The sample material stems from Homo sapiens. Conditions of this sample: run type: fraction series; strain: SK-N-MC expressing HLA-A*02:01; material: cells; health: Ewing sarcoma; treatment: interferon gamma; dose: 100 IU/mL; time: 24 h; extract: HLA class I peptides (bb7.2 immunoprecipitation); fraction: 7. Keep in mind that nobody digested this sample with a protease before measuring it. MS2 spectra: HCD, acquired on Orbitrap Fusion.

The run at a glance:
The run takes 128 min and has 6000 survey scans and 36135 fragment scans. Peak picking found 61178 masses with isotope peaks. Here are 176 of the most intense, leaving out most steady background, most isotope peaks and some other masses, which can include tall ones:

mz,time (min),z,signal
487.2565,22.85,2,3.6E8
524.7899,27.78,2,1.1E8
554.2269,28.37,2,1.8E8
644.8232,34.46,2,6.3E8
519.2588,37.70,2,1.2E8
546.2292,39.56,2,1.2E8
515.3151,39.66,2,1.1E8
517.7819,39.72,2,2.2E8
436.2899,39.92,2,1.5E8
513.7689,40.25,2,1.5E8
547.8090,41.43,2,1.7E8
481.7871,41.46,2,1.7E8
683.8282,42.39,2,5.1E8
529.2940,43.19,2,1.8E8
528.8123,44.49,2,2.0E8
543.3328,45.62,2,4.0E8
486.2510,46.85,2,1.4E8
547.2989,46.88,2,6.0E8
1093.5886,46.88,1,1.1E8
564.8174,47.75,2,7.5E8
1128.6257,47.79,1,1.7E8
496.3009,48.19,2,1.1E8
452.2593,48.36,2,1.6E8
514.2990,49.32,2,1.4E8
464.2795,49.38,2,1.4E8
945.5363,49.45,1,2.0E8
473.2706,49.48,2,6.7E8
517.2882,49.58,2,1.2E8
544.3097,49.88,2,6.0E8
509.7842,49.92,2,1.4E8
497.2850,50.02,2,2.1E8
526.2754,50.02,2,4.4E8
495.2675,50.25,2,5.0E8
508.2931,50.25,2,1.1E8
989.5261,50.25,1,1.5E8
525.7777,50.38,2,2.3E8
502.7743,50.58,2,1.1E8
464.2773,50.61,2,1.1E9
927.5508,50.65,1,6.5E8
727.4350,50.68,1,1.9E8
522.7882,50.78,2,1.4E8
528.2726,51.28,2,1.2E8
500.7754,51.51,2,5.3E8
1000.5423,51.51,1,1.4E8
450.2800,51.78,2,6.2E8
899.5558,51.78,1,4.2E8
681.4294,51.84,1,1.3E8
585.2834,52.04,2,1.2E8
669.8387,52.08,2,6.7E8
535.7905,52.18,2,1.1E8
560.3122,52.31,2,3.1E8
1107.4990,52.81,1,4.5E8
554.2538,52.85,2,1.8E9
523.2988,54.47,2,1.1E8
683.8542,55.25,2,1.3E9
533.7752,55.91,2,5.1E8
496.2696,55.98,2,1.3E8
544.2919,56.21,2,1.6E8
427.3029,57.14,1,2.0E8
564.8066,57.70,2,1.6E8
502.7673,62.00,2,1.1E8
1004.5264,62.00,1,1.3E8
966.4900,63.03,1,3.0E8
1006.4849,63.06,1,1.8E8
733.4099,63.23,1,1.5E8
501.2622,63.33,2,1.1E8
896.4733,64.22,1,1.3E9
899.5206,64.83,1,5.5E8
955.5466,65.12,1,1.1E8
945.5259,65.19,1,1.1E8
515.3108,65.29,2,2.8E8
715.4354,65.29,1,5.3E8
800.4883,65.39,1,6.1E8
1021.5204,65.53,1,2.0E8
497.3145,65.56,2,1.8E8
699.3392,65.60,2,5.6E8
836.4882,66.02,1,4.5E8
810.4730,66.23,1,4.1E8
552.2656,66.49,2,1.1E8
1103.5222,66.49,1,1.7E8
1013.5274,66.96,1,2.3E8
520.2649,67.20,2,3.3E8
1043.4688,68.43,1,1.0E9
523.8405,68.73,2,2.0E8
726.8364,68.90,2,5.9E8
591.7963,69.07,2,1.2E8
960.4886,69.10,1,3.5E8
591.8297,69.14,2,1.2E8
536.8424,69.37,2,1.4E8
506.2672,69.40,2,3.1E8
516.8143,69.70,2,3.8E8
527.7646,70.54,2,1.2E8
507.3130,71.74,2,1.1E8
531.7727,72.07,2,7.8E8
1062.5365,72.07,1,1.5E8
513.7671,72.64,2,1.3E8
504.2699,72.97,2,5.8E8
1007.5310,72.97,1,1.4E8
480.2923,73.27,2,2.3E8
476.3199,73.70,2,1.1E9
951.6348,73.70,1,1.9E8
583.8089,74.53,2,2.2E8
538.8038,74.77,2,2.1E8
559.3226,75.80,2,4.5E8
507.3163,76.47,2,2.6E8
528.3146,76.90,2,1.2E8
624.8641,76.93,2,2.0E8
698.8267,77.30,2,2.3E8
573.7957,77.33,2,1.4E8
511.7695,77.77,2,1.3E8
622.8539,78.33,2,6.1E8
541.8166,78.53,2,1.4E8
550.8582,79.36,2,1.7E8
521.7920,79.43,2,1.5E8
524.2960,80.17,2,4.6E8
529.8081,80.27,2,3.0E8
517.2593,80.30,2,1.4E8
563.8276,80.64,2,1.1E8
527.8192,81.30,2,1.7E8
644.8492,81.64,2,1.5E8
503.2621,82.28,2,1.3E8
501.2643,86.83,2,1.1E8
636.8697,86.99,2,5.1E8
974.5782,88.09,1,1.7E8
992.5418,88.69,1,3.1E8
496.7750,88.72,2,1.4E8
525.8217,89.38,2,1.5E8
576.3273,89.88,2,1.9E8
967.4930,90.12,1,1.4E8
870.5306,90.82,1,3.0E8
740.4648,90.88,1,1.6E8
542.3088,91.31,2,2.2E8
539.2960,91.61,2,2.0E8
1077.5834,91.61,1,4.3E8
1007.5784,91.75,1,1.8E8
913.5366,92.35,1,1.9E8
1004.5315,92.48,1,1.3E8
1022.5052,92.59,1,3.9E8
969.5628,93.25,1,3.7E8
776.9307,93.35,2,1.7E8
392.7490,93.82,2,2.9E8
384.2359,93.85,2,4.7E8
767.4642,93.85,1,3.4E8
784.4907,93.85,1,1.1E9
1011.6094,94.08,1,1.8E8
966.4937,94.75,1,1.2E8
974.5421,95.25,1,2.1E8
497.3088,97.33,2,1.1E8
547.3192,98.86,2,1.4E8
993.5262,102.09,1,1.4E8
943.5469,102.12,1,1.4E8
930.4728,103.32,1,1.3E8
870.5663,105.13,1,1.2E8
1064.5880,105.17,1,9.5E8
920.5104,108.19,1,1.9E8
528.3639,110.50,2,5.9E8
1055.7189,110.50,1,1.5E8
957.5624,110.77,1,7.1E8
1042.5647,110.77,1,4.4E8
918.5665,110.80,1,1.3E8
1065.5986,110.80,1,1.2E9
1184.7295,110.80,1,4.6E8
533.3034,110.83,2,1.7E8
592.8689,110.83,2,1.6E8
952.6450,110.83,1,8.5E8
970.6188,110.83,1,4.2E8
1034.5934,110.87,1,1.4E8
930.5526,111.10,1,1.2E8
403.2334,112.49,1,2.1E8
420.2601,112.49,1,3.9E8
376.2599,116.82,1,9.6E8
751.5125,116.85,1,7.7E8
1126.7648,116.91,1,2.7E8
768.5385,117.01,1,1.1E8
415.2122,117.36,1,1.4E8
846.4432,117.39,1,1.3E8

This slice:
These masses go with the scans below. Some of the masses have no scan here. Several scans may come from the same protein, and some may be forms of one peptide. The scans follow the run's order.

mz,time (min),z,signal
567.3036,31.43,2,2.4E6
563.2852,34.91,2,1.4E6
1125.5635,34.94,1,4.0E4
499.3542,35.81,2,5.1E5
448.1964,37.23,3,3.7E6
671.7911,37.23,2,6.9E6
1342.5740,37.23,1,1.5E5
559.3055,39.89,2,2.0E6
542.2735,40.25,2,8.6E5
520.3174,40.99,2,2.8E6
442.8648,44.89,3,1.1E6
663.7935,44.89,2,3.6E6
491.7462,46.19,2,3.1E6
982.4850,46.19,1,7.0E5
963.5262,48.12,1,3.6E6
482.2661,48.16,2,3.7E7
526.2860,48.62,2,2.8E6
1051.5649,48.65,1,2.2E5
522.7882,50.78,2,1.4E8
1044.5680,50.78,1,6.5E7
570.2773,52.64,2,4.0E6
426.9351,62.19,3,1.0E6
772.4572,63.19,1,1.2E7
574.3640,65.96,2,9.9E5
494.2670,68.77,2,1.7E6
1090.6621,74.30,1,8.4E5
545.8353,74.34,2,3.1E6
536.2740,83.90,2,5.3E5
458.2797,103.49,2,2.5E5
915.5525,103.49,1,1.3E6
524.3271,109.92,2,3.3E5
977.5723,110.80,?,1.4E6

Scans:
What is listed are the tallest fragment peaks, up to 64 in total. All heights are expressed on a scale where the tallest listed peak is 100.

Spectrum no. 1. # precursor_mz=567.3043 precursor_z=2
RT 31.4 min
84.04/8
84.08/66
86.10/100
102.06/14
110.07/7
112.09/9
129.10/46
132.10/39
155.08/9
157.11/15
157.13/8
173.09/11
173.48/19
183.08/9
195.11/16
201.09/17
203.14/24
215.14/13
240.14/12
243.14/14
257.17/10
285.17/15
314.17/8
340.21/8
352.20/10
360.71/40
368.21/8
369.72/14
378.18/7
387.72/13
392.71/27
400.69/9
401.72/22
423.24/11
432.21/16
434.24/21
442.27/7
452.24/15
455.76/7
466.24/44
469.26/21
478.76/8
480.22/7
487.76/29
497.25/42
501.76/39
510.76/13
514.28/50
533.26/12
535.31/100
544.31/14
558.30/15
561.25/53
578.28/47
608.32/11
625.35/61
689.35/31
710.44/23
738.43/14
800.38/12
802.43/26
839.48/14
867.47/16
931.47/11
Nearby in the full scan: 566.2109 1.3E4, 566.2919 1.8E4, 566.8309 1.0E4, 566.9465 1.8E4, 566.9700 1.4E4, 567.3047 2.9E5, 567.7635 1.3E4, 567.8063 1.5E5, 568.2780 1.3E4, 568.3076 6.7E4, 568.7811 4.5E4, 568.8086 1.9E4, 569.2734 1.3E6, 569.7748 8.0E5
Plausible peptides:
1) RQM[Oxidation]EKLEAL - confident, 99%
Protein: Phosphatidylinositol 3,4,5-trisphosphate-dependent Rac exchanger 1 protein (PREX1, Q8TCU6)
What each peak is: immonium L/I = 86.10; precursor-64(2+) = 535.31; immonium K-17 = 84.08; b5-64 = 625.35; b4 = 561.25; b7(2+) = 466.24; b4-64 = 497.25; y1 = 132.10; b8(2+) = 501.76; b5 = 689.35; b6-18(2+) = 392.71; b6 = 802.43; y2 = 203.14; b6(2+) = 401.72; b3 = 432.21; b7-64 = 867.47; precursor-18(2+) = 558.30; b2 = 285.17; immonium E = 102.06; b6-64 = 738.43; a4 = 533.26; b7 = 931.47; a2 = 257.17; immonium R-17 = 112.09; immonium E-18 = 84.04; b3-64 = 368.21; y3-18 = 314.17; KLEA internal = 442.27

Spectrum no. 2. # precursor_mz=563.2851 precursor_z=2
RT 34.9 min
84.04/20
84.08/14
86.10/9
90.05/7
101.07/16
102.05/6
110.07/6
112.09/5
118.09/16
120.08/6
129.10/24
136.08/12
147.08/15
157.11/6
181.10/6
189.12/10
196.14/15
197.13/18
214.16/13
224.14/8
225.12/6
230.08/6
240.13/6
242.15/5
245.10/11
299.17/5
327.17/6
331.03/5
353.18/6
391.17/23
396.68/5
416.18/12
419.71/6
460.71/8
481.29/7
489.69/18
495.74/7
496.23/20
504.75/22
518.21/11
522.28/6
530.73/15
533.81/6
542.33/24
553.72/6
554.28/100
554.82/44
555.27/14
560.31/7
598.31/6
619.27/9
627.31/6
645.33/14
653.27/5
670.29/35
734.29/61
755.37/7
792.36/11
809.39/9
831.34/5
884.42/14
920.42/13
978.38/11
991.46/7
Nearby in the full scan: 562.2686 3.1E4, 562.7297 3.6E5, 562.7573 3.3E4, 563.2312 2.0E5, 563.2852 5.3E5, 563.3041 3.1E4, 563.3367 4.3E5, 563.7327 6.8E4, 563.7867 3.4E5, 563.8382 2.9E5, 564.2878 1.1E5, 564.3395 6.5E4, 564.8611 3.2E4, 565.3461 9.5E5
Plausible peptides:
1) QLEKYM[Oxidation]QAV - confident, 99%
Protein: Sorting nexin-17 (SNX17, Q15036)
What each peak is: precursor-18(2+) = 554.28; b8(2+) = 504.75; immonium E-18 = 84.04; b8-17(2+) = 496.23; a1 = 101.07; y1 = 118.09; b5-17 = 645.33; immonium K-17 = 84.08; y7 = 884.42; a2 = 214.16; b7-17 = 920.42; immonium Y = 136.08; b6-17 = 792.36; y2 = 189.12; b6 = 809.39; immonium L/I = 86.10; b7-17(2+) = 460.71; b2-18 = 224.14; b8-18(2+) = 495.74; b8-17 = 991.46; y6 = 755.37; immonium E = 102.05; b2-17 = 225.12; b3-18 = 353.18; b2 = 242.15; b6-17(2+) = 396.68; y3-18 = 299.17

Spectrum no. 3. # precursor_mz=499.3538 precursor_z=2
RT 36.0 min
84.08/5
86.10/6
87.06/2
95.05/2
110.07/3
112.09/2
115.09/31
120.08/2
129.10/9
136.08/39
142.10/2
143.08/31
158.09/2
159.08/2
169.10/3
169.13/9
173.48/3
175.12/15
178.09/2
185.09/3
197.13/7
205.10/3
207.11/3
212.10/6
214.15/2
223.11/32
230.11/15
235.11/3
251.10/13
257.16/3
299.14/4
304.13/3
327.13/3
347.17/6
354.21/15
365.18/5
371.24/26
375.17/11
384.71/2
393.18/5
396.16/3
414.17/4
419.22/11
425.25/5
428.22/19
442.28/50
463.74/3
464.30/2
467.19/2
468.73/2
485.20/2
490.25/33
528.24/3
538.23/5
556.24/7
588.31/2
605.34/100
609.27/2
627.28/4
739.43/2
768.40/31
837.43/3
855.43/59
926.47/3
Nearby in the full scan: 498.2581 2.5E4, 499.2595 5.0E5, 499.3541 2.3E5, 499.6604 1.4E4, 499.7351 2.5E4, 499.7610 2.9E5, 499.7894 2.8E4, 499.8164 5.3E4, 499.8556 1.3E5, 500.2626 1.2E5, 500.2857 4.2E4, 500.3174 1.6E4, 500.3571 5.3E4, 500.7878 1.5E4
Plausible peptides: none found

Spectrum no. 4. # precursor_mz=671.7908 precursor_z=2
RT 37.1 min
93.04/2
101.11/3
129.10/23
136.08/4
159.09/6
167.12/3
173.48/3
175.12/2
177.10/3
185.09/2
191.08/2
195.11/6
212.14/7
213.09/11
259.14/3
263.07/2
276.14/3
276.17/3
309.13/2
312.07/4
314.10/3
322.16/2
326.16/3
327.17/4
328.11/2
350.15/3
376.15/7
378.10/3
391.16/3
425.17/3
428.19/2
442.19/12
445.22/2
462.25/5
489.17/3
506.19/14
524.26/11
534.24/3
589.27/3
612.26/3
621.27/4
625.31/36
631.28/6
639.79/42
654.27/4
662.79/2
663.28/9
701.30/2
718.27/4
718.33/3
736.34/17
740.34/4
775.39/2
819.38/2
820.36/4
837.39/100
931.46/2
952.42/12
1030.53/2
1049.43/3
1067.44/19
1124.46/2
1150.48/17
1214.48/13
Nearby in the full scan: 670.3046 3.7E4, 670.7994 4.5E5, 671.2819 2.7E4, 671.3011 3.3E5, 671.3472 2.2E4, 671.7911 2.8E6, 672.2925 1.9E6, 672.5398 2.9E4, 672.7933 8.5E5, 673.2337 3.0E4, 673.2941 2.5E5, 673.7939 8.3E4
Plausible peptides:
1) KM[Oxidation]DDPDYWRT - confident, 99%
Protein: Ribosome biogenesis protein BOP1 (BOP1, Q14137)
What each peak is: y6 = 837.39; precursor-64(2+) = 639.79; y4 = 625.31; y8 = 1067.44; y9-64 = 1150.48; b4 = 506.19; y9 = 1214.48; b4-64 = 442.19; y7 = 952.42; DP internal = 213.09; precursor-17(2+) = 663.28; PDY internal = 376.15; b2-64 = 212.14; immonium W = 159.09; y3 = 462.25; b6-64 = 654.27; b3-64 = 327.17; b6 = 718.27; y5 = 740.34; y6-17 = 820.36; immonium Y = 136.08; y2-17 = 259.14; PDYWR internal = 718.33; M[Oxidation]DD internal = 378.10; b3 = 391.16; b9(2+) = 612.26; a1 = 101.11; b2 = 276.14; y2 = 276.17; b4-17 = 489.17; YW internal = 350.15; y8-18 = 1049.43; DDP internal = 328.11; YW-28 internal = 322.16; y3-17 = 445.22; M[Oxidation]D internal = 263.07; y6-18 = 819.38; precursor-18(2+) = 662.79; DP-28 internal = 185.09

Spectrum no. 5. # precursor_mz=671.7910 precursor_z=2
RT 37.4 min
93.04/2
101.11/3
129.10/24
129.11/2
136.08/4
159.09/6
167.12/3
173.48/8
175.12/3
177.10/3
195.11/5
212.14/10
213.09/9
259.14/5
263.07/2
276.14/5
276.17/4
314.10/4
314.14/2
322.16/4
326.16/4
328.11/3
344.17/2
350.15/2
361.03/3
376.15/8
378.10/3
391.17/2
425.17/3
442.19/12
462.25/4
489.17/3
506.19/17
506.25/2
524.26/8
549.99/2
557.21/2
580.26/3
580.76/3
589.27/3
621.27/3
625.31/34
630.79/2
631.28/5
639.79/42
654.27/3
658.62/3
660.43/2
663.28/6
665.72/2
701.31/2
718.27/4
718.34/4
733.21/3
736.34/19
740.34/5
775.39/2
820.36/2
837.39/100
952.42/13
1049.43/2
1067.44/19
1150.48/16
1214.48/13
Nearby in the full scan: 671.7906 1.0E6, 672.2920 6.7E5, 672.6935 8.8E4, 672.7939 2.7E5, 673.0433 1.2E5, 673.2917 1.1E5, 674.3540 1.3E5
The same precursor as scan 4 and at about the same time. The peaks in common include scan 4's y2, y3, y4, y5, y6, y7, y8 and y9.
Plausible peptides:
1) KM[Oxidation]DDPDYWRT - confident, 99%
Protein: Ribosome biogenesis protein BOP1 (BOP1, Q14137)
What each peak is: y6 = 837.39; precursor-64(2+) = 639.79; y4 = 625.31; y8 = 1067.44; b4 = 506.19; y9-64 = 1150.48; y7 = 952.42; y9 = 1214.48; b4-64 = 442.19; b2-64 = 212.14; DP internal = 213.09; PDY internal = 376.15; immonium W = 159.09; precursor-17(2+) = 663.28; y5 = 740.34; b2 = 276.14; y2-17 = 259.14; YW-28 internal = 322.16; immonium Y = 136.08; b6 = 718.27; y3 = 462.25; PDYWR internal = 718.34; y2 = 276.17; b4-17 = 489.17; b6-64 = 654.27; M[Oxidation]DD internal = 378.10; DDP internal = 328.11; a1 = 101.11; b3 = 391.17; M[Oxidation]D internal = 263.07; y6-17 = 820.36; YW internal = 350.15; y8-18 = 1049.43; YWR internal = 506.25

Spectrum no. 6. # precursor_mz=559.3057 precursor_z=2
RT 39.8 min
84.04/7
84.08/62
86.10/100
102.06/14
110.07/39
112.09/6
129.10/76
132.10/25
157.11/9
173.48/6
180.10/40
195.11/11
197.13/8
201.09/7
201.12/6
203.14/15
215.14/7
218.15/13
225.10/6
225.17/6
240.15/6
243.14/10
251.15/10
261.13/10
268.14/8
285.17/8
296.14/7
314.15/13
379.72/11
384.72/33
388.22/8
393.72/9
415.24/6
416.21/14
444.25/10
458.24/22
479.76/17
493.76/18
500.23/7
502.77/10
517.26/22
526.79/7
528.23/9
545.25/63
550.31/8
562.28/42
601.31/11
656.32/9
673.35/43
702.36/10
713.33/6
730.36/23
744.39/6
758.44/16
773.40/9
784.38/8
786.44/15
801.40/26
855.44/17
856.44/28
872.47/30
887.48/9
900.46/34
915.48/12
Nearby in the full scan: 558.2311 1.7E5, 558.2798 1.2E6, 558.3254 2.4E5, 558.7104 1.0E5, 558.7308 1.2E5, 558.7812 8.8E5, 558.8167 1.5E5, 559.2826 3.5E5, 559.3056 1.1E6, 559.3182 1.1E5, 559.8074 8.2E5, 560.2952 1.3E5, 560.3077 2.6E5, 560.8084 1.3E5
Against scan 1, this peptide measures about 16.00 Da lighter. The peaks in common include scan 1's b2, y1 and y2. Moved by the same mass, divided by the ion's charge: scan 1's b3 to 416.21, b4 to 545.25, b5 to 673.35, b6 to 786.44, b6(2+) to 393.72.
Plausible peptides:
1) RQMEKLEAL - confident, 99%
Protein: Phosphatidylinositol 3,4,5-trisphosphate-dependent Rac exchanger 1 protein (PREX1, Q8TCU6)
What each peak is: immonium L/I = 86.10; b4 = 545.25; immonium K-17 = 84.08; b5 = 673.35; b6-18(2+) = 384.72; y1 = 132.10; b7(2+) = 458.24; a4 = 517.26; b8(2+) = 493.76; a6 = 758.44; b6 = 786.44; y2 = 203.14; b3 = 416.21; immonium E = 102.06; b7 = 915.48; b6(2+) = 393.72; b5-17 = 656.32; b4-17 = 528.23; a7 = 887.48; a3 = 388.22; precursor-18(2+) = 550.31; b2-17 = 268.14; b2 = 285.17; immonium E-18 = 84.04; immonium R-17 = 112.09

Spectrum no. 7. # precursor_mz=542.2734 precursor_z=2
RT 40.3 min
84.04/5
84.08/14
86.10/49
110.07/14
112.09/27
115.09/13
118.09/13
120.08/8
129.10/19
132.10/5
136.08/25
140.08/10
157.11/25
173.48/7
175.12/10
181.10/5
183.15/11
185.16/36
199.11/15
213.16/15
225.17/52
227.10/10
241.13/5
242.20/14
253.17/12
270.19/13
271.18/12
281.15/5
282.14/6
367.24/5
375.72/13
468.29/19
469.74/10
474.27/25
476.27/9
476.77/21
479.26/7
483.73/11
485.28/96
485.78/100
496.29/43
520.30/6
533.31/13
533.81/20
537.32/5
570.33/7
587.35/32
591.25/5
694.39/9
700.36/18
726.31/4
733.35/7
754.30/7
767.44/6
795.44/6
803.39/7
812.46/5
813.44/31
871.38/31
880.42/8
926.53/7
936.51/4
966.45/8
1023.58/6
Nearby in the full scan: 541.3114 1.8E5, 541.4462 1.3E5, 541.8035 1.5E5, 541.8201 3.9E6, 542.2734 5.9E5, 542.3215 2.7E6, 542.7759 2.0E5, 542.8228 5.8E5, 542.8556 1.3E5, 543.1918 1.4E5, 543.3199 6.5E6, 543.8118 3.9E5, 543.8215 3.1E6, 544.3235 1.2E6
Plausible peptides:
1) LVDEKM[Oxidation]AYV - probable, 90%
Protein: Solute carrier family 35 member G2 (SLC35G2, Q8TBE7)
What each peak is: immonium L/I = 86.10; a2 = 185.16; y7 = 871.38; immonium Y = 136.08; b2 = 213.16; immonium K-17 = 84.08; y1 = 118.09; b8(2+) = 483.73; b8 = 966.45; b7 = 803.39; y2 = 281.15; immonium E-18 = 84.04
Likely interfering peptide: RLPEPTTRL, charge 2, m/z 541.82; its peaks: y1 = 132.10; b2 = 270.19; b3 = 367.24; b4 = 496.29; y5 = 587.35; b6 = 694.39; b7 = 795.44; y7 = 813.44; y8 = 926.53

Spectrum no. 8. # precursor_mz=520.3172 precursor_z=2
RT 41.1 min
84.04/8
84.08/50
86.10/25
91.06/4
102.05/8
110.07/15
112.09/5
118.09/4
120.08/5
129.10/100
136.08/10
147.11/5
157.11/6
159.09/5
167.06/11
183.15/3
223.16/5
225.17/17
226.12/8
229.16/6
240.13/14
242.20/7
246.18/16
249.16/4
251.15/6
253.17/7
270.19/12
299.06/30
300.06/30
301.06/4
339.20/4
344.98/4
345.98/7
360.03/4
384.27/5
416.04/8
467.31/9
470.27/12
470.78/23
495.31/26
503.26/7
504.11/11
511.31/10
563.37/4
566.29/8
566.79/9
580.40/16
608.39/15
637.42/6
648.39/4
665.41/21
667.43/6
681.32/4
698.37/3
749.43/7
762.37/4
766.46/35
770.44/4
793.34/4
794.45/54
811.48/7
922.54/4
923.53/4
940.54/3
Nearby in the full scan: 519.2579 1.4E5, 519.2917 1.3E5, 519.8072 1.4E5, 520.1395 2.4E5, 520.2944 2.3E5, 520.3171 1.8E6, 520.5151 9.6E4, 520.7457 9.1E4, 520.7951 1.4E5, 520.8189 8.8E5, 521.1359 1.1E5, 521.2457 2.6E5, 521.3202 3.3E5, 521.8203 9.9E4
Plausible peptides:
1) RLPQLGEKV - confident, 99%
Protein: Cell cycle and apoptosis regulator protein 2 (CCAR2, Q8N163)
What each peak is: b7 = 794.45; immonium K-17 = 84.08; a7 = 766.46; b4 = 495.31; immonium L/I = 86.10; b6 = 665.41; a5 = 580.40; y2 = 246.18; b5 = 608.39; b2 = 270.19; precursor-18(2+) = 511.31; a4 = 467.31; immonium E = 102.05; immonium E-18 = 84.04; a2 = 242.20; b2-17 = 253.17; a6 = 637.42; y2-17 = 229.16; immonium R-17 = 112.09; b8 = 922.54; y1 = 118.09; y7 = 770.44; LPQ internal = 339.20; b6-17 = 648.39

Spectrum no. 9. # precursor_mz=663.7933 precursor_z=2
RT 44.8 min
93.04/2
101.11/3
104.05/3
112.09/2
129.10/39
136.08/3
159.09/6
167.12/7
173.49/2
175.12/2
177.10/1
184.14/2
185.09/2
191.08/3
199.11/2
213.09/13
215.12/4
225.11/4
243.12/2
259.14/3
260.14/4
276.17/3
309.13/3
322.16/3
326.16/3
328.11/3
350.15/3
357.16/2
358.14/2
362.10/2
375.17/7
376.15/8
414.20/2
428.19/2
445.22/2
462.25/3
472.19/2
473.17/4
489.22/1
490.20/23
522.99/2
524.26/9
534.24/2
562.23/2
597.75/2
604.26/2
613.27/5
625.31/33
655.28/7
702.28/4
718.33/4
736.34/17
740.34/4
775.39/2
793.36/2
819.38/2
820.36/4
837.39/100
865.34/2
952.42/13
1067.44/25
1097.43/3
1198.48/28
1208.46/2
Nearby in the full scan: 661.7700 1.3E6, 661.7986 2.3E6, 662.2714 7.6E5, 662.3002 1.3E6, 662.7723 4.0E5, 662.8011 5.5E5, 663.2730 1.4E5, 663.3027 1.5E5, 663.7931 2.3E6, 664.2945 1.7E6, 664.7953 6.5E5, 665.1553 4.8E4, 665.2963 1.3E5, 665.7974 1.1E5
Relative to scan 4, this peptide measures about 15.99 Da lighter. The peaks in common include that scan's y2, y3, y4, y5, y6, y7 and y8. Shifted by that mass, divided by the ion's charge: scan 4's b2 to 260.14, b3 to 375.17, b4 to 490.20, b6 to 702.28, b9(2+) to 604.26.
Plausible peptides:
1) KMDDPDYWRT - confident, 99%
Protein: Ribosome biogenesis protein BOP1 (BOP1, Q14137)
What each peak is: y6 = 837.39; y4 = 625.31; y9 = 1198.48; y8 = 1067.44; b4 = 490.20; y7 = 952.42; DP internal = 213.09; PDY internal = 376.15; b3 = 375.17; precursor-17(2+) = 655.28; immonium W = 159.09; y6-17 = 820.36; b6 = 702.28; b2 = 260.14; PDYWR internal = 718.33; b4-17 = 473.17; y5 = 740.34; a1 = 101.11; y3 = 462.25; y2-17 = 259.14; immonium Y = 136.08; YW internal = 350.15; y2 = 276.17; immonium M = 104.05; DDP internal = 328.11; YW-28 internal = 322.16; MDD internal = 362.10; y3-17 = 445.22; b3-18 = 357.16; b9(2+) = 604.26; b2-17 = 243.12; b4-18 = 472.19; PDYW internal = 562.23; b3-17 = 358.14; b7 = 865.34; y6-18 = 819.38; immonium R-17 = 112.09; DP-28 internal = 185.09

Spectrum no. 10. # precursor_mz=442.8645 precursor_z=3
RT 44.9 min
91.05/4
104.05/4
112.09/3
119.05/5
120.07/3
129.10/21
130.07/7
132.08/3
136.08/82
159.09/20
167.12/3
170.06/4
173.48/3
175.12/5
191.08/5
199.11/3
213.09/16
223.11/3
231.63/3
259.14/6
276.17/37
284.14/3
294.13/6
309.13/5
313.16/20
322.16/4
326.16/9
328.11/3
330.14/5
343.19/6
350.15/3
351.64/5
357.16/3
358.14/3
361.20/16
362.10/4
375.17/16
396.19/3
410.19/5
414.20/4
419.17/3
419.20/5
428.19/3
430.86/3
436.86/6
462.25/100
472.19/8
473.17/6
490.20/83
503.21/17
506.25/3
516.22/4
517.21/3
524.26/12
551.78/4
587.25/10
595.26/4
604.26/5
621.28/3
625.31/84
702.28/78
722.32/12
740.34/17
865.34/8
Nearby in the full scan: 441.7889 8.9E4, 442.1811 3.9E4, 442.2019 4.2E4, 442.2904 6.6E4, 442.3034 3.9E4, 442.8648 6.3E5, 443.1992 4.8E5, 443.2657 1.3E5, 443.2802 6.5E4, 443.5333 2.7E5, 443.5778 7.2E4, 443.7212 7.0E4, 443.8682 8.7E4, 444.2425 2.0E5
Same neutral mass as scan 9, in a different charge state and at about the same time. Recurring here: that scan's b4, b6, b7, b9(2+), y2, y3, y4 and y5.
Plausible peptides:
1) KMDDPDYWRT - confident, 99%
Protein: Ribosome biogenesis protein BOP1 (BOP1, Q14137)
What each peak is: y3 = 462.25; y4 = 625.31; b4 = 490.20; immonium Y = 136.08; b6 = 702.28; y2 = 276.17; immonium W = 159.09; y4(2+) = 313.16; y5 = 740.34; DP internal = 213.09; b3 = 375.17; y5-18 = 722.32; b5 = 587.25; b4-18 = 472.19; b7 = 865.34; WR internal = 343.19; b4-17 = 473.17; precursor-18(3+) = 436.86; b5(2+) = 294.13; y2-17 = 259.14; b6(2+) = 351.64; b9(2+) = 604.26; y6-18(2+) = 410.19; y6(2+) = 419.20; YW-28 internal = 322.16; b9-18(2+) = 595.26; MDD internal = 362.10; immonium M = 104.05; y3-17(2+) = 223.11; DDP internal = 328.11; DYWR internal = 621.28; immonium R-17 = 112.09; y3(2+) = 231.63; y1 = 120.07; b3-18 = 357.16; YW internal = 350.15; b8-18(2+) = 517.21; b3-17 = 358.14; YWR internal = 506.25

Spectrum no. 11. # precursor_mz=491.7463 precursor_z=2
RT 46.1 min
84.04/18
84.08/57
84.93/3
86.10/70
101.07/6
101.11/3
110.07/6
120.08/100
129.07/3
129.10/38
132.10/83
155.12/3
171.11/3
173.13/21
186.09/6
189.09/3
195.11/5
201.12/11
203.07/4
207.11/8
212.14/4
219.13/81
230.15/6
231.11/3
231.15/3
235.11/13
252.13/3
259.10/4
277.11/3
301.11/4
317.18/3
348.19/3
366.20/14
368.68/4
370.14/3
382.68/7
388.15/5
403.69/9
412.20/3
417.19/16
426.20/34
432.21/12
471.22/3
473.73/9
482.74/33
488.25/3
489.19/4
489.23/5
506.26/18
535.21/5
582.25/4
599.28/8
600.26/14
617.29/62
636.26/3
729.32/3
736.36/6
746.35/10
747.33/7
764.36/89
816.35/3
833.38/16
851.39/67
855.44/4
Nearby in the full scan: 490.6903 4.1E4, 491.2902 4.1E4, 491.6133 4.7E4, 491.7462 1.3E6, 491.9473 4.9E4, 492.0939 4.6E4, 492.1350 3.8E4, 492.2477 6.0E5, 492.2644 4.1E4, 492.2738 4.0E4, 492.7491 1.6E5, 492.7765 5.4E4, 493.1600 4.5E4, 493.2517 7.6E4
Plausible peptides:
1) KTSDGQFSL - confident, 99%
Protein: Zinc finger protein 740 (ZNF740, Q8NDX6)
What each peak is: immonium F = 120.08; b7 = 764.36; y1 = 132.10; y2 = 219.13; immonium L/I = 86.10; b8 = 851.39; b6 = 617.29; immonium K-17 = 84.08; b8(2+) = 426.20; precursor-18(2+) = 482.74; immonium Q-17 = 84.04; b8-18 = 833.38; b8-18(2+) = 417.19; y3 = 366.20; b6-17 = 600.26; FS internal = 235.11; b4 = 432.21; y2-18 = 201.12; b7-18 = 746.35; b6-18 = 599.28; FS-28 internal = 207.11; b7-17 = 747.33; b7(2+) = 382.68; a7 = 736.36; GQ internal = 186.09; immonium Q = 101.07; b2 = 230.15; SDGQ internal = 388.15; b5 = 489.23; DGQ internal = 301.11; b2-18 = 212.14; SD internal = 203.07; y3-18 = 348.19; b3 = 317.18; b5-18 = 471.22; a1 = 101.11; TS internal = 189.09

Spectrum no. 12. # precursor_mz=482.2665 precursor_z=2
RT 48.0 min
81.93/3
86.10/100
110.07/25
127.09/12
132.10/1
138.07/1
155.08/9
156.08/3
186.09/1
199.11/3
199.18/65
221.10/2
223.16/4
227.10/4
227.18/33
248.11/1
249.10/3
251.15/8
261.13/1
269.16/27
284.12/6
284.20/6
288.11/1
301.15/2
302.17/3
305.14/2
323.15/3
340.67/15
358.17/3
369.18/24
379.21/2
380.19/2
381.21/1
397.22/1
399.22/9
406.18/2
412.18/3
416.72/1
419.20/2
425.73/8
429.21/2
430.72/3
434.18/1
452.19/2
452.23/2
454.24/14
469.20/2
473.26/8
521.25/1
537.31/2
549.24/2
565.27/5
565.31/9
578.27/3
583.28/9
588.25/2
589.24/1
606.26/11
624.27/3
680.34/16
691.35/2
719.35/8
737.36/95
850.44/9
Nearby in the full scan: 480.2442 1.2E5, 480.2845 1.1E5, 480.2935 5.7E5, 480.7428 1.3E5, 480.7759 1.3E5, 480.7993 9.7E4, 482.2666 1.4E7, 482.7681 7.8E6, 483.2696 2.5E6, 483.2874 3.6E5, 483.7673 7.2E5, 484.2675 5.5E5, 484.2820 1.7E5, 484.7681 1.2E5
Plausible peptides:
1) LLGPEGQHL - confident, 99%
Protein: Protein mono-ADP-ribosyltransferase PARP10 (PARP10, Q53GL7)
What each peak is: immonium L/I = 86.10; y7 = 737.36; a2 = 199.18; b2 = 227.18; y2 = 269.16; immonium H = 110.07; y7(2+) = 369.18; y6 = 680.34; y6(2+) = 340.67; y4 = 454.24; GP-28 internal = 127.09; y5 = 583.28; y8 = 850.44; GP internal = 155.08; y2-18 = 251.15; y8(2+) = 425.73; y7-18 = 719.35; precursor-18(2+) = 473.26; GPE internal = 284.12; b3 = 284.20; y5-18 = 565.27; PE internal = 227.10; PE-28 internal = 199.11; PEGQ internal = 412.18; GQH internal = 323.15; PEGQH internal = 549.24; EGQH internal = 452.19; y3-17 = 380.19; y3-18 = 379.21; b8(2+) = 416.72; GQ internal = 186.09; y1 = 132.10; y3 = 397.22

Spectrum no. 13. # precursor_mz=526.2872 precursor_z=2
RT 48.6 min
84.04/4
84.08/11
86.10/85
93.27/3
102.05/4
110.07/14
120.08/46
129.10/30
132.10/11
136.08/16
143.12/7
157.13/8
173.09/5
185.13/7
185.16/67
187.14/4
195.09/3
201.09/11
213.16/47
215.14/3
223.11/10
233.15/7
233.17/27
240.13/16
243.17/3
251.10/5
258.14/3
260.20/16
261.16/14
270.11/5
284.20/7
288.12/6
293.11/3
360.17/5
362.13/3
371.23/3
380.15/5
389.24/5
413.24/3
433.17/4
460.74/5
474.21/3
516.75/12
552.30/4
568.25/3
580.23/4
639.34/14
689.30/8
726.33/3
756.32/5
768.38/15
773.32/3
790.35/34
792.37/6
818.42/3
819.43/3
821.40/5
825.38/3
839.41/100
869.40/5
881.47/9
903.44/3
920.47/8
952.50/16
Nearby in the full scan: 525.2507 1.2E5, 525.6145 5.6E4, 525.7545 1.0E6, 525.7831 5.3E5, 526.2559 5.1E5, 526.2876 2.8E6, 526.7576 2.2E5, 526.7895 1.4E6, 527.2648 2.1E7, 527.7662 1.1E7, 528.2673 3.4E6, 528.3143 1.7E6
Plausible peptides:
1) VLAESYEKI - confident, 99%
Protein: Iron-responsive element-binding protein 2 (IREB2, P48200)
What each peak is: y7 = 839.41; immonium L/I = 86.10; a2 = 185.16; b2 = 213.16; immonium Y = 136.08; y8 = 952.50; y2 = 260.20; EK-18 internal = 240.13; y6 = 768.38; y5 = 639.34; immonium K-17 = 84.08; y1 = 132.10; AE internal = 201.09; LA-28 internal = 157.13; b8 = 920.47; b3 = 284.20; LA internal = 185.13; AES internal = 288.12; AES-18 internal = 270.11; y3 = 389.24; b8(2+) = 460.74; AE-28 internal = 173.09; y7-18 = 821.40; SY internal = 251.10; ESY internal = 380.15; y4 = 552.30; immonium E-18 = 84.04; immonium E = 102.05; EK internal = 258.14; y3-18 = 371.23; YE internal = 293.11; ESY-18 internal = 362.13; b4 = 413.24; y2-17 = 243.17
Likely interfering peptide: FLTSQNHGF, charge 2, m/z 525.75; its peaks: y2 = 223.11; b2 = 261.16; y3 = 360.17; y4 = 474.21; y6 = 689.30; y7 = 790.35; y8 = 903.44

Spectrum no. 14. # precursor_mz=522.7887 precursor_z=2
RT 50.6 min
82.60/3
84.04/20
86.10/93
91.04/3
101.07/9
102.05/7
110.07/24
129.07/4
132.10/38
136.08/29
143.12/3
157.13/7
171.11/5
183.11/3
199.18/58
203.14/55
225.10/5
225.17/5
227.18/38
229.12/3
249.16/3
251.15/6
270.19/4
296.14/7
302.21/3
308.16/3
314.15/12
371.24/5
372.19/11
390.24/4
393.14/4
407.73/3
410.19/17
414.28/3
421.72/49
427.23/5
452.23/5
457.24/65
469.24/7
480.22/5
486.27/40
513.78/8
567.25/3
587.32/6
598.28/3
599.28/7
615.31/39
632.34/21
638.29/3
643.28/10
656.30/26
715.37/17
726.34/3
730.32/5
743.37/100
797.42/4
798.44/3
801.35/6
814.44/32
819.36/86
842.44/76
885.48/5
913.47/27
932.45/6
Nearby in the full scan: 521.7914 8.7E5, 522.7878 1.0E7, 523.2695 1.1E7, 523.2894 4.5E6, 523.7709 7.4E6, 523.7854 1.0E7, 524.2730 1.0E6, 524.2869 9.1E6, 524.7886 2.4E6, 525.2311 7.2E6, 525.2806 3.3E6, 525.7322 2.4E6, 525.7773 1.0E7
Plausible peptides:
1) RLTDEQVAL - confident, 99%
Protein: Ribosome biogenesis protein BOP1 (BOP1, Q14137)
What each peak is: b6 = 743.37; immonium L/I = 86.10; b7 = 842.44; b8(2+) = 457.24; y2 = 203.14; b7(2+) = 421.72; b4 = 486.27; b5 = 615.31; y1 = 132.10; a7 = 814.44; b8 = 913.47; immonium E-18 = 84.04; a6 = 715.37; b6(2+) = 372.19; immonium Q = 101.07; precursor-18(2+) = 513.78; b4-17 = 469.24; immonium E = 102.05; a5 = 587.32; VA internal = 171.11; b3 = 371.24; a8 = 885.48; b2 = 270.19; y3 = 302.21; b5-17 = 598.28; b6-17 = 726.34; b5(2+) = 308.16; VA-28 internal = 143.12

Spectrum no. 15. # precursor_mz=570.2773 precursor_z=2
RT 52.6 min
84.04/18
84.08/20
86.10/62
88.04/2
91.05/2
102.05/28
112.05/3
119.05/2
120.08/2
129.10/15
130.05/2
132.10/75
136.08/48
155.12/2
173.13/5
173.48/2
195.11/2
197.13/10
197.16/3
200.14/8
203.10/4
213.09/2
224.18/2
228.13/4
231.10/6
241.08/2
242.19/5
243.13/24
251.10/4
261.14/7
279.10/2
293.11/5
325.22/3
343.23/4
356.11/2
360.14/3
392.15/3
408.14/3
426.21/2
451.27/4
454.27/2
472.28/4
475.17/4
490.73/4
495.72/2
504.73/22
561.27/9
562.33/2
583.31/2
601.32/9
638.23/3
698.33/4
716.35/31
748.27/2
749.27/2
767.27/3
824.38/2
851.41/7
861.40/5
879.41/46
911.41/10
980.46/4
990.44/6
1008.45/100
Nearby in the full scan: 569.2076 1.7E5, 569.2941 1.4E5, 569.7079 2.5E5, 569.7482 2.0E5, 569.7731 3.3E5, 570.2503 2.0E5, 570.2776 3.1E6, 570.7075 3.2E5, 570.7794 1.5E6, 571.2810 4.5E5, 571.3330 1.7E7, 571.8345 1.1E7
Plausible peptides:
1) KLTEEDYEL - confident, 99%
Protein: Cationic amino acid transporter 3 (SLC7A3, Q8WY07)
What each peak is: b8 = 1008.45; y1 = 132.10; immonium L/I = 86.10; immonium Y = 136.08; b7 = 879.41; b6 = 716.35; immonium E = 102.05; y2-18 = 243.13; b8(2+) = 504.73; immonium K-17 = 84.08; immonium E-18 = 84.04; b5 = 601.32; precursor-18(2+) = 561.27; y2 = 261.14; a7 = 851.41; TE internal = 231.10; b8-18 = 990.44; YE internal = 293.11; b7-18 = 861.40; b2 = 242.19; DY-28 internal = 251.10; b4 = 472.28; b6-18 = 698.33; b3 = 343.23; TEED internal = 475.17; a8 = 980.46; TE-28 internal = 203.10; EDY internal = 408.14; TEE internal = 360.14; b3-18 = 325.22; immonium D = 88.04; b8-18(2+) = 495.72; b4-18 = 454.27; b2-18 = 224.18; DY internal = 279.10; TE-18 internal = 213.09; b5-18 = 583.31

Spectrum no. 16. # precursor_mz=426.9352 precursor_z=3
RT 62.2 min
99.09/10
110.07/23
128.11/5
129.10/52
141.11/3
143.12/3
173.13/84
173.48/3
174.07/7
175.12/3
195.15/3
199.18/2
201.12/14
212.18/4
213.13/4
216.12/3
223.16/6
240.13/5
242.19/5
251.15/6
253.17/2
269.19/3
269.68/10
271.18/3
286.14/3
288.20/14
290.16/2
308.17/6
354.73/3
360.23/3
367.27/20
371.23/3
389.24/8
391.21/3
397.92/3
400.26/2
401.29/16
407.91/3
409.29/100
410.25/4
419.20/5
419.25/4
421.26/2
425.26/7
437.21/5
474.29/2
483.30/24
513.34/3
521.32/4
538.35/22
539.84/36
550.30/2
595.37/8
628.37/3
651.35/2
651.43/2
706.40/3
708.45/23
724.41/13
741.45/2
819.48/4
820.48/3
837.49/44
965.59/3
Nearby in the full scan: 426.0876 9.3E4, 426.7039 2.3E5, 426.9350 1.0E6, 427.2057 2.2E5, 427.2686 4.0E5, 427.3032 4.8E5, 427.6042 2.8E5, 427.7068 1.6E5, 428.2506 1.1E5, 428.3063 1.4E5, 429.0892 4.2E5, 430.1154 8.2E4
Plausible peptides:
1) SLLKEGIHIRL - confident, 99%
Protein: 2-oxoglutarate dehydrogenase complex component E1 (OGDH, Q02218)
What each peak is: a2 = 173.13; y7 = 837.49; y9(2+) = 539.84; y8(2+) = 483.30; y6 = 708.45; immonium H = 110.07; y4 = 538.35; y3 = 401.29; b2 = 201.12; y2 = 288.20; y4(2+) = 269.68; GIH internal = 308.17; IH-28 internal = 223.16; IH internal = 251.15; LK internal = 242.19; EGIH internal = 437.21; y7(2+) = 419.25; y7-18(2+) = 410.25; y4-17 = 521.32; y7-18 = 819.48; y8 = 965.59; y9(3+) = 360.23; y6(2+) = 354.73; b6 = 628.37; b7(2+) = 371.23; y2-17 = 271.18; y10(3+) = 397.92; y5 = 651.43; precursor-17(3+) = 421.26; y8-18(2+) = 474.29; b7 = 741.45

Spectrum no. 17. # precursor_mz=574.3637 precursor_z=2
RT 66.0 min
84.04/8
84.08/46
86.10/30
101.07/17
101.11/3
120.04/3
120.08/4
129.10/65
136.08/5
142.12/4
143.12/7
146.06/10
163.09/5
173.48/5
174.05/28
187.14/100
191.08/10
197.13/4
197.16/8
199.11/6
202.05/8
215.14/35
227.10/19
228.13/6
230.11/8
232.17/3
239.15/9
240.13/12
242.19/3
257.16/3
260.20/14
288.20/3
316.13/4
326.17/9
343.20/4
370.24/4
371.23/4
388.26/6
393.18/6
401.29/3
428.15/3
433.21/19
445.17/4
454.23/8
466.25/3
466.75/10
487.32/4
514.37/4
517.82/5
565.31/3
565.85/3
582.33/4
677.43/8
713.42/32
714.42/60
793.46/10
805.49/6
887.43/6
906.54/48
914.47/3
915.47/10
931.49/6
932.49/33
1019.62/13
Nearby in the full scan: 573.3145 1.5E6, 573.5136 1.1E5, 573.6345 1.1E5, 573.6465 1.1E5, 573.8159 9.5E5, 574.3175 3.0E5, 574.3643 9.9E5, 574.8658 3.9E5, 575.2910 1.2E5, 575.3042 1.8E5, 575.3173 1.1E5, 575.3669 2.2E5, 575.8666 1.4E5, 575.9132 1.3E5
Plausible peptides:
1) KITQYLIRI - confident, 99%
Protein: Protein MAK16 homolog (MAK16, Q9BXY0)
What each peak is: y7 = 906.54; immonium K-17 = 84.08; immonium L/I = 86.10; immonium Q = 101.07; y8 = 1019.62; y5 = 677.43; immonium Q-17 = 84.04; y6 = 805.49; immonium Y = 136.08; y4 = 514.37; y2 = 288.20; b2 = 242.19; a1 = 101.11; precursor-17(2+) = 565.85; y3 = 401.29

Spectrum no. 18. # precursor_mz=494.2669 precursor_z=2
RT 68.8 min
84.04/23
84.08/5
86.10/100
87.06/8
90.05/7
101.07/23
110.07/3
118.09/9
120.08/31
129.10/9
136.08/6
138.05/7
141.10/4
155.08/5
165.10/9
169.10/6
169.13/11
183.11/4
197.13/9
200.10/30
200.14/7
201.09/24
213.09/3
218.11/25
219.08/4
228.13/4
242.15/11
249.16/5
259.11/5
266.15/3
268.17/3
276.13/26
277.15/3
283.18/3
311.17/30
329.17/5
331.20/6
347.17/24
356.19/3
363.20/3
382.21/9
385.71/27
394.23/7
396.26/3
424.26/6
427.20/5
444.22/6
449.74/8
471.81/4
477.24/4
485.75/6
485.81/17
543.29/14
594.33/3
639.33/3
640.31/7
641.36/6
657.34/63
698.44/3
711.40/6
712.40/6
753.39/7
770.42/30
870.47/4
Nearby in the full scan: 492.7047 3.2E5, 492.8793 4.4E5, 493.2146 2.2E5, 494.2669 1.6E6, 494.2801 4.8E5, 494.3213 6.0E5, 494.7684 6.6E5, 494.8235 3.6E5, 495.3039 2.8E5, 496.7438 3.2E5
Plausible peptides:
1) FQAPVNIQA - confident, 99%
Protein: Serine/threonine-protein kinase SIK3 (SIK3, Q9Y2K2)
What each peak is: immonium L/I = 86.10; b6 = 657.34; immonium F = 120.08; b7 = 770.42; PVN internal = 311.17; y2-18 = 200.10; b2 = 276.13; y2 = 218.11; b3 = 347.17; y2-17 = 201.09; immonium Q-17 = 84.04; immonium Q = 101.07; b5 = 543.29; PV-28 internal = 169.13; IQ internal = 242.15; APVN internal = 382.21; PV internal = 197.13; immonium N = 87.06; b7-17 = 753.39; b6-17 = 640.31; y1 = 90.05; NI-28 internal = 200.14; b4 = 444.22; y7 = 712.40; AP internal = 169.10; PVNI internal = 424.26; precursor-17(2+) = 485.75; y6 = 641.36; y3 = 331.20; b2-17 = 259.11; b4-17 = 427.20; NI internal = 228.13; AP-28 internal = 141.10; APV internal = 268.17; b6-18 = 639.33; NIQ internal = 356.19

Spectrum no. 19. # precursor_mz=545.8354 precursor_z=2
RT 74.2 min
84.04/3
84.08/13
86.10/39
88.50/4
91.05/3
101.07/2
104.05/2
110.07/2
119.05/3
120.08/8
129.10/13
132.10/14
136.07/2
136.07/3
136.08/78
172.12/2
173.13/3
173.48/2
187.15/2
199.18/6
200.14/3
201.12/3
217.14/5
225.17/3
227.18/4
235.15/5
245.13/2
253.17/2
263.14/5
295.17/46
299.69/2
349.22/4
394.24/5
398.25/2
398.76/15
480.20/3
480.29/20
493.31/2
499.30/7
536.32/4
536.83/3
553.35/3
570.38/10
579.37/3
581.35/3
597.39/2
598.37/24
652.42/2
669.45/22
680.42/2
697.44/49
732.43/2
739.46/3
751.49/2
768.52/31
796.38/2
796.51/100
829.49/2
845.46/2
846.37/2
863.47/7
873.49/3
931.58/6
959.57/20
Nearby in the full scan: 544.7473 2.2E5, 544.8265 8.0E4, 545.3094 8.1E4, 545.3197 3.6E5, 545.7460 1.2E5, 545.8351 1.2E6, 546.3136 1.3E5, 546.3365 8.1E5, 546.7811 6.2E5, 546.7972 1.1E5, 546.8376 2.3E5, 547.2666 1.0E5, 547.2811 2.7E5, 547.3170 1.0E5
Plausible peptides:
1) RLQTVVVYL - confident, 99%
Protein: Cell cycle and apoptosis regulator protein 2 (CCAR2, Q8N163)
What each peak is: b7 = 796.51; immonium Y = 136.08; b6 = 697.44; y2 = 295.17; immonium L/I = 86.10; a7 = 768.52; b5 = 598.37; a6 = 669.45; b8 = 959.57; b8(2+) = 480.29; b7(2+) = 398.76; y1 = 132.10; a5 = 570.38; b4 = 499.30; a8 = 931.58; y3 = 394.24; VY internal = 263.14; VY-28 internal = 235.15; b6(2+) = 349.22; precursor-18(2+) = 536.83; immonium Q-17 = 84.04; TV-28 internal = 173.13; b5-17 = 581.35; TV internal = 201.12; y4 = 493.31; b6-17 = 680.42; b2-17 = 253.17; b3 = 398.25; b5(2+) = 299.69; immonium Q = 101.07

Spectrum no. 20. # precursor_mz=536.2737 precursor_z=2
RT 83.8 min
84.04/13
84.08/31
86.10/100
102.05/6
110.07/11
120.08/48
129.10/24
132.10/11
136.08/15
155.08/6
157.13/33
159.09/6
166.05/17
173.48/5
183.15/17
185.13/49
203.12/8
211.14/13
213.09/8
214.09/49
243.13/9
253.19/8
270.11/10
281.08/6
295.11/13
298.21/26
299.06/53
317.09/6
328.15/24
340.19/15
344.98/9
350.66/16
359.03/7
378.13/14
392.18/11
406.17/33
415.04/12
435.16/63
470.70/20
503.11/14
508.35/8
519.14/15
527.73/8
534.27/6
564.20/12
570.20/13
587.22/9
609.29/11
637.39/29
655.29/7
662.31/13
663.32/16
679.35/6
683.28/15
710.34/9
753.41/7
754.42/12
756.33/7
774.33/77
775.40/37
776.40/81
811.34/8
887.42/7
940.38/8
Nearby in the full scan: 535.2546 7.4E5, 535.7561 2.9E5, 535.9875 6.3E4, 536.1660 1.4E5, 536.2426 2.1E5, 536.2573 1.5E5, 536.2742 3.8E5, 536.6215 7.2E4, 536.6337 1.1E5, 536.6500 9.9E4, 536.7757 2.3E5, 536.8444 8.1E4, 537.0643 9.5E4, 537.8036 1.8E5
Plausible peptides:
1) ALLPLEGPDM[Oxidation] - confident, 99%
Protein: Protein mono-ADP-ribosyltransferase PARP10 (PARP10, Q53GL7)
What each peak is: immonium L/I = 86.10; y7 = 774.33; y4 = 435.16; b2 = 185.13; a2 = 157.13; b6 = 637.39; b3 = 298.21; y1 = 166.05; PLE internal = 340.19; y3 = 378.13; immonium E-18 = 84.04; y5 = 564.20; PLEGPD internal = 609.29; GPD internal = 270.11; y7-64 = 710.34; b5 = 508.35; y7-18 = 756.33; y8 = 887.42; y2 = 281.08; immonium E = 102.05

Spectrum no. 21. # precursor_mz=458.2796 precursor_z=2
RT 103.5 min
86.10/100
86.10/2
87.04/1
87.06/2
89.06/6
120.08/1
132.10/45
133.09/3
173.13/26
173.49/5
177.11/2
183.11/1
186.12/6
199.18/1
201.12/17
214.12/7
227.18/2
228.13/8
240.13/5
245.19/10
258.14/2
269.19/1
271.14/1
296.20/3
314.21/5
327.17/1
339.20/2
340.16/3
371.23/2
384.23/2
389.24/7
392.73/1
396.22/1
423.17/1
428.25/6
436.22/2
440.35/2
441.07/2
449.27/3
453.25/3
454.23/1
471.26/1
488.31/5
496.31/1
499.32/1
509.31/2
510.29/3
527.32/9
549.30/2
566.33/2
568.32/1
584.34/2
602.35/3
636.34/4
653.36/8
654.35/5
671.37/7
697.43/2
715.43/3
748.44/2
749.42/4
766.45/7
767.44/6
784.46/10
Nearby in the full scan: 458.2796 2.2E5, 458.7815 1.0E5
Plausible peptides:
1) SLINVGSLL - confident, 99%
Protein: Cell cycle and apoptosis regulator protein 2 (CCAR2, Q8N163)
What each peak is: immonium L/I = 86.10; y1 = 132.10; a2 = 173.13; b2 = 201.12; b8 = 784.46; y2 = 245.19; b5 = 527.32; IN internal = 228.13; b7-18 = 653.36; y4 = 389.24; NV internal = 214.12; b8-18 = 766.45; b7 = 671.37; b8-17 = 767.44; NV-28 internal = 186.12; b4 = 428.25; b7-17 = 654.35; b3 = 314.21; y5 = 488.31; GSL-18 internal = 240.13; y6 = 602.35; b5-17 = 510.29; y7 = 715.43; precursor-18(2+) = 449.27; b3-18 = 296.20; INVG internal = 384.23; b5-18 = 509.31; b6 = 584.34; immonium N = 87.06; GSL internal = 258.14; y4-18 = 371.23; y2-18 = 227.18; b6-18 = 566.33; y7-18 = 697.43; NVG internal = 271.14; a5 = 499.32; b2-18 = 183.11

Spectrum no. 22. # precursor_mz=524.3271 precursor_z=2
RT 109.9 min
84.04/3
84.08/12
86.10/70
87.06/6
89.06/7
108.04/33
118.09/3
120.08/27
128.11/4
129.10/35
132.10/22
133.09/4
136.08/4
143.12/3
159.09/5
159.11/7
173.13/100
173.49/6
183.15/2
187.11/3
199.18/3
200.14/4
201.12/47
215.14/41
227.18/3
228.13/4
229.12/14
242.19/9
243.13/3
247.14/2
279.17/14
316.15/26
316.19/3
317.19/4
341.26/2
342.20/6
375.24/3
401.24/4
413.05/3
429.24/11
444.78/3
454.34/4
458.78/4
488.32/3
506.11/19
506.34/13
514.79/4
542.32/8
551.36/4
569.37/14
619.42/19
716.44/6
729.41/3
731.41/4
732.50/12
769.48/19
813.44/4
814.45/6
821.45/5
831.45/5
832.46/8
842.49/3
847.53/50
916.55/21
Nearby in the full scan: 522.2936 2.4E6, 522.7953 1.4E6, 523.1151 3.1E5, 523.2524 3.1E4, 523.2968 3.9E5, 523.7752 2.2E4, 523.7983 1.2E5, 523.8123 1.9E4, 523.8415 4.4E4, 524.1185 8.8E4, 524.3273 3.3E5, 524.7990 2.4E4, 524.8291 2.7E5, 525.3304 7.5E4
Plausible peptides:
1) SLDLLKVFL - confident, 99%
Protein: GTP-binding protein 2 (GTPBP2, Q9BX10)
What each peak is: a2 = 173.13; immonium L/I = 86.10; y7 = 847.53; b2 = 201.12; immonium F = 120.08; b3 = 316.15; y1 = 132.10; b8 = 916.55; y5 = 619.42; b7 = 769.48; y2 = 279.17; LD internal = 229.12; y4 = 506.34; immonium K-17 = 84.08; y6 = 732.50; b4 = 429.24; LK internal = 242.19; b5 = 542.32; LDL internal = 342.20; b8(2+) = 458.78; LLKV internal = 454.34; a4 = 401.24; LL-28 internal = 199.18; LL internal = 227.18; y4-18 = 488.32; KVF internal = 375.24; VF internal = 247.14; LKV internal = 341.26

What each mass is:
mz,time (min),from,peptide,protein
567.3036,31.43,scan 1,RQM[Oxidation]EKLEAL,PREX1
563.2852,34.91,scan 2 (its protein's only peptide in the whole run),QLEKYM[Oxidation]QAV,SNX17 (rests on one peptide)
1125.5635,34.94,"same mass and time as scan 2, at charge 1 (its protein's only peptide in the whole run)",QLEKYM[Oxidation]QAV,SNX17 (rests on one peptide)
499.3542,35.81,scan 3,unknown,-
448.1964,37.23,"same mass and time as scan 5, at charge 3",KM[Oxidation]DDPDYWRT,BOP1
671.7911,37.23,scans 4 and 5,KM[Oxidation]DDPDYWRT,BOP1
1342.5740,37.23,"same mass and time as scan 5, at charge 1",KM[Oxidation]DDPDYWRT,BOP1
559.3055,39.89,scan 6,RQMEKLEAL,PREX1
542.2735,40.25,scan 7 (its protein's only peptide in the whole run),LVDEKM[Oxidation]AYV,SLC35G2 (rests on one peptide)
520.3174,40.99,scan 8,RLPQLGEKV,CCAR2
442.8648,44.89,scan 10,KMDDPDYWRT,BOP1
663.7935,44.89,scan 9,KMDDPDYWRT,BOP1
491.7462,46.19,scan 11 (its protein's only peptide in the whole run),KTSDGQFSL,ZNF740 (rests on one peptide)
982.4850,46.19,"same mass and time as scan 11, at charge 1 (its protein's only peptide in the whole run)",KTSDGQFSL,ZNF740 (rests on one peptide)
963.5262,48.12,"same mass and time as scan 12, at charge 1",LLGPEGQHL,PARP10
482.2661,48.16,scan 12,LLGPEGQHL,PARP10
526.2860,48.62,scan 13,VLAESYEKI,IREB2
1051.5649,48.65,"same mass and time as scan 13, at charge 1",VLAESYEKI,IREB2
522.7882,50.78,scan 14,RLTDEQVAL,BOP1
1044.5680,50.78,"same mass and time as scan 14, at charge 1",RLTDEQVAL,BOP1
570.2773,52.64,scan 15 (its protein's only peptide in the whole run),KLTEEDYEL,SLC7A3 (rests on one peptide)
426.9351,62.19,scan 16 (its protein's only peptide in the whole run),SLLKEGIHIRL,OGDH (rests on one peptide)
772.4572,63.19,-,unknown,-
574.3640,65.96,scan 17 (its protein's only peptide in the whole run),KITQYLIRI,MAK16 (rests on one peptide)
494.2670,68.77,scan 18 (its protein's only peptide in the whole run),FQAPVNIQA,SIK3 (rests on one peptide)
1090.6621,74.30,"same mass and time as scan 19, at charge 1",RLQTVVVYL,CCAR2
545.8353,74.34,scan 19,RLQTVVVYL,CCAR2
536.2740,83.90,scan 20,ALLPLEGPDM[Oxidation],PARP10
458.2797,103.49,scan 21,SLINVGSLL,CCAR2
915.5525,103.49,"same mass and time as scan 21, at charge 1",SLINVGSLL,CCAR2
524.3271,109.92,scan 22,SLDLLKVFL,GTPBP2
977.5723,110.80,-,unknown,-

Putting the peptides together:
- Scans 4, 5, 9, 10 and 14: 2 peptides of Ribosome biogenesis protein BOP1 (BOP1, Q14137). These scans cover residues 175-184 and 195-203 of its 746 residues.
- Scans 8, 19 and 21: 3 peptides of Cell cycle and apoptosis regulator protein 2 (CCAR2, Q8N163). These scans cover residues 86-94, 418-426 and 808-816 of its 923 residues.
- Scans 12 and 20: 2 peptides of Protein mono-ADP-ribosyltransferase PARP10 (PARP10, Q53GL7). These scans cover residues 473-482 and 524-532 of its 1025 residues.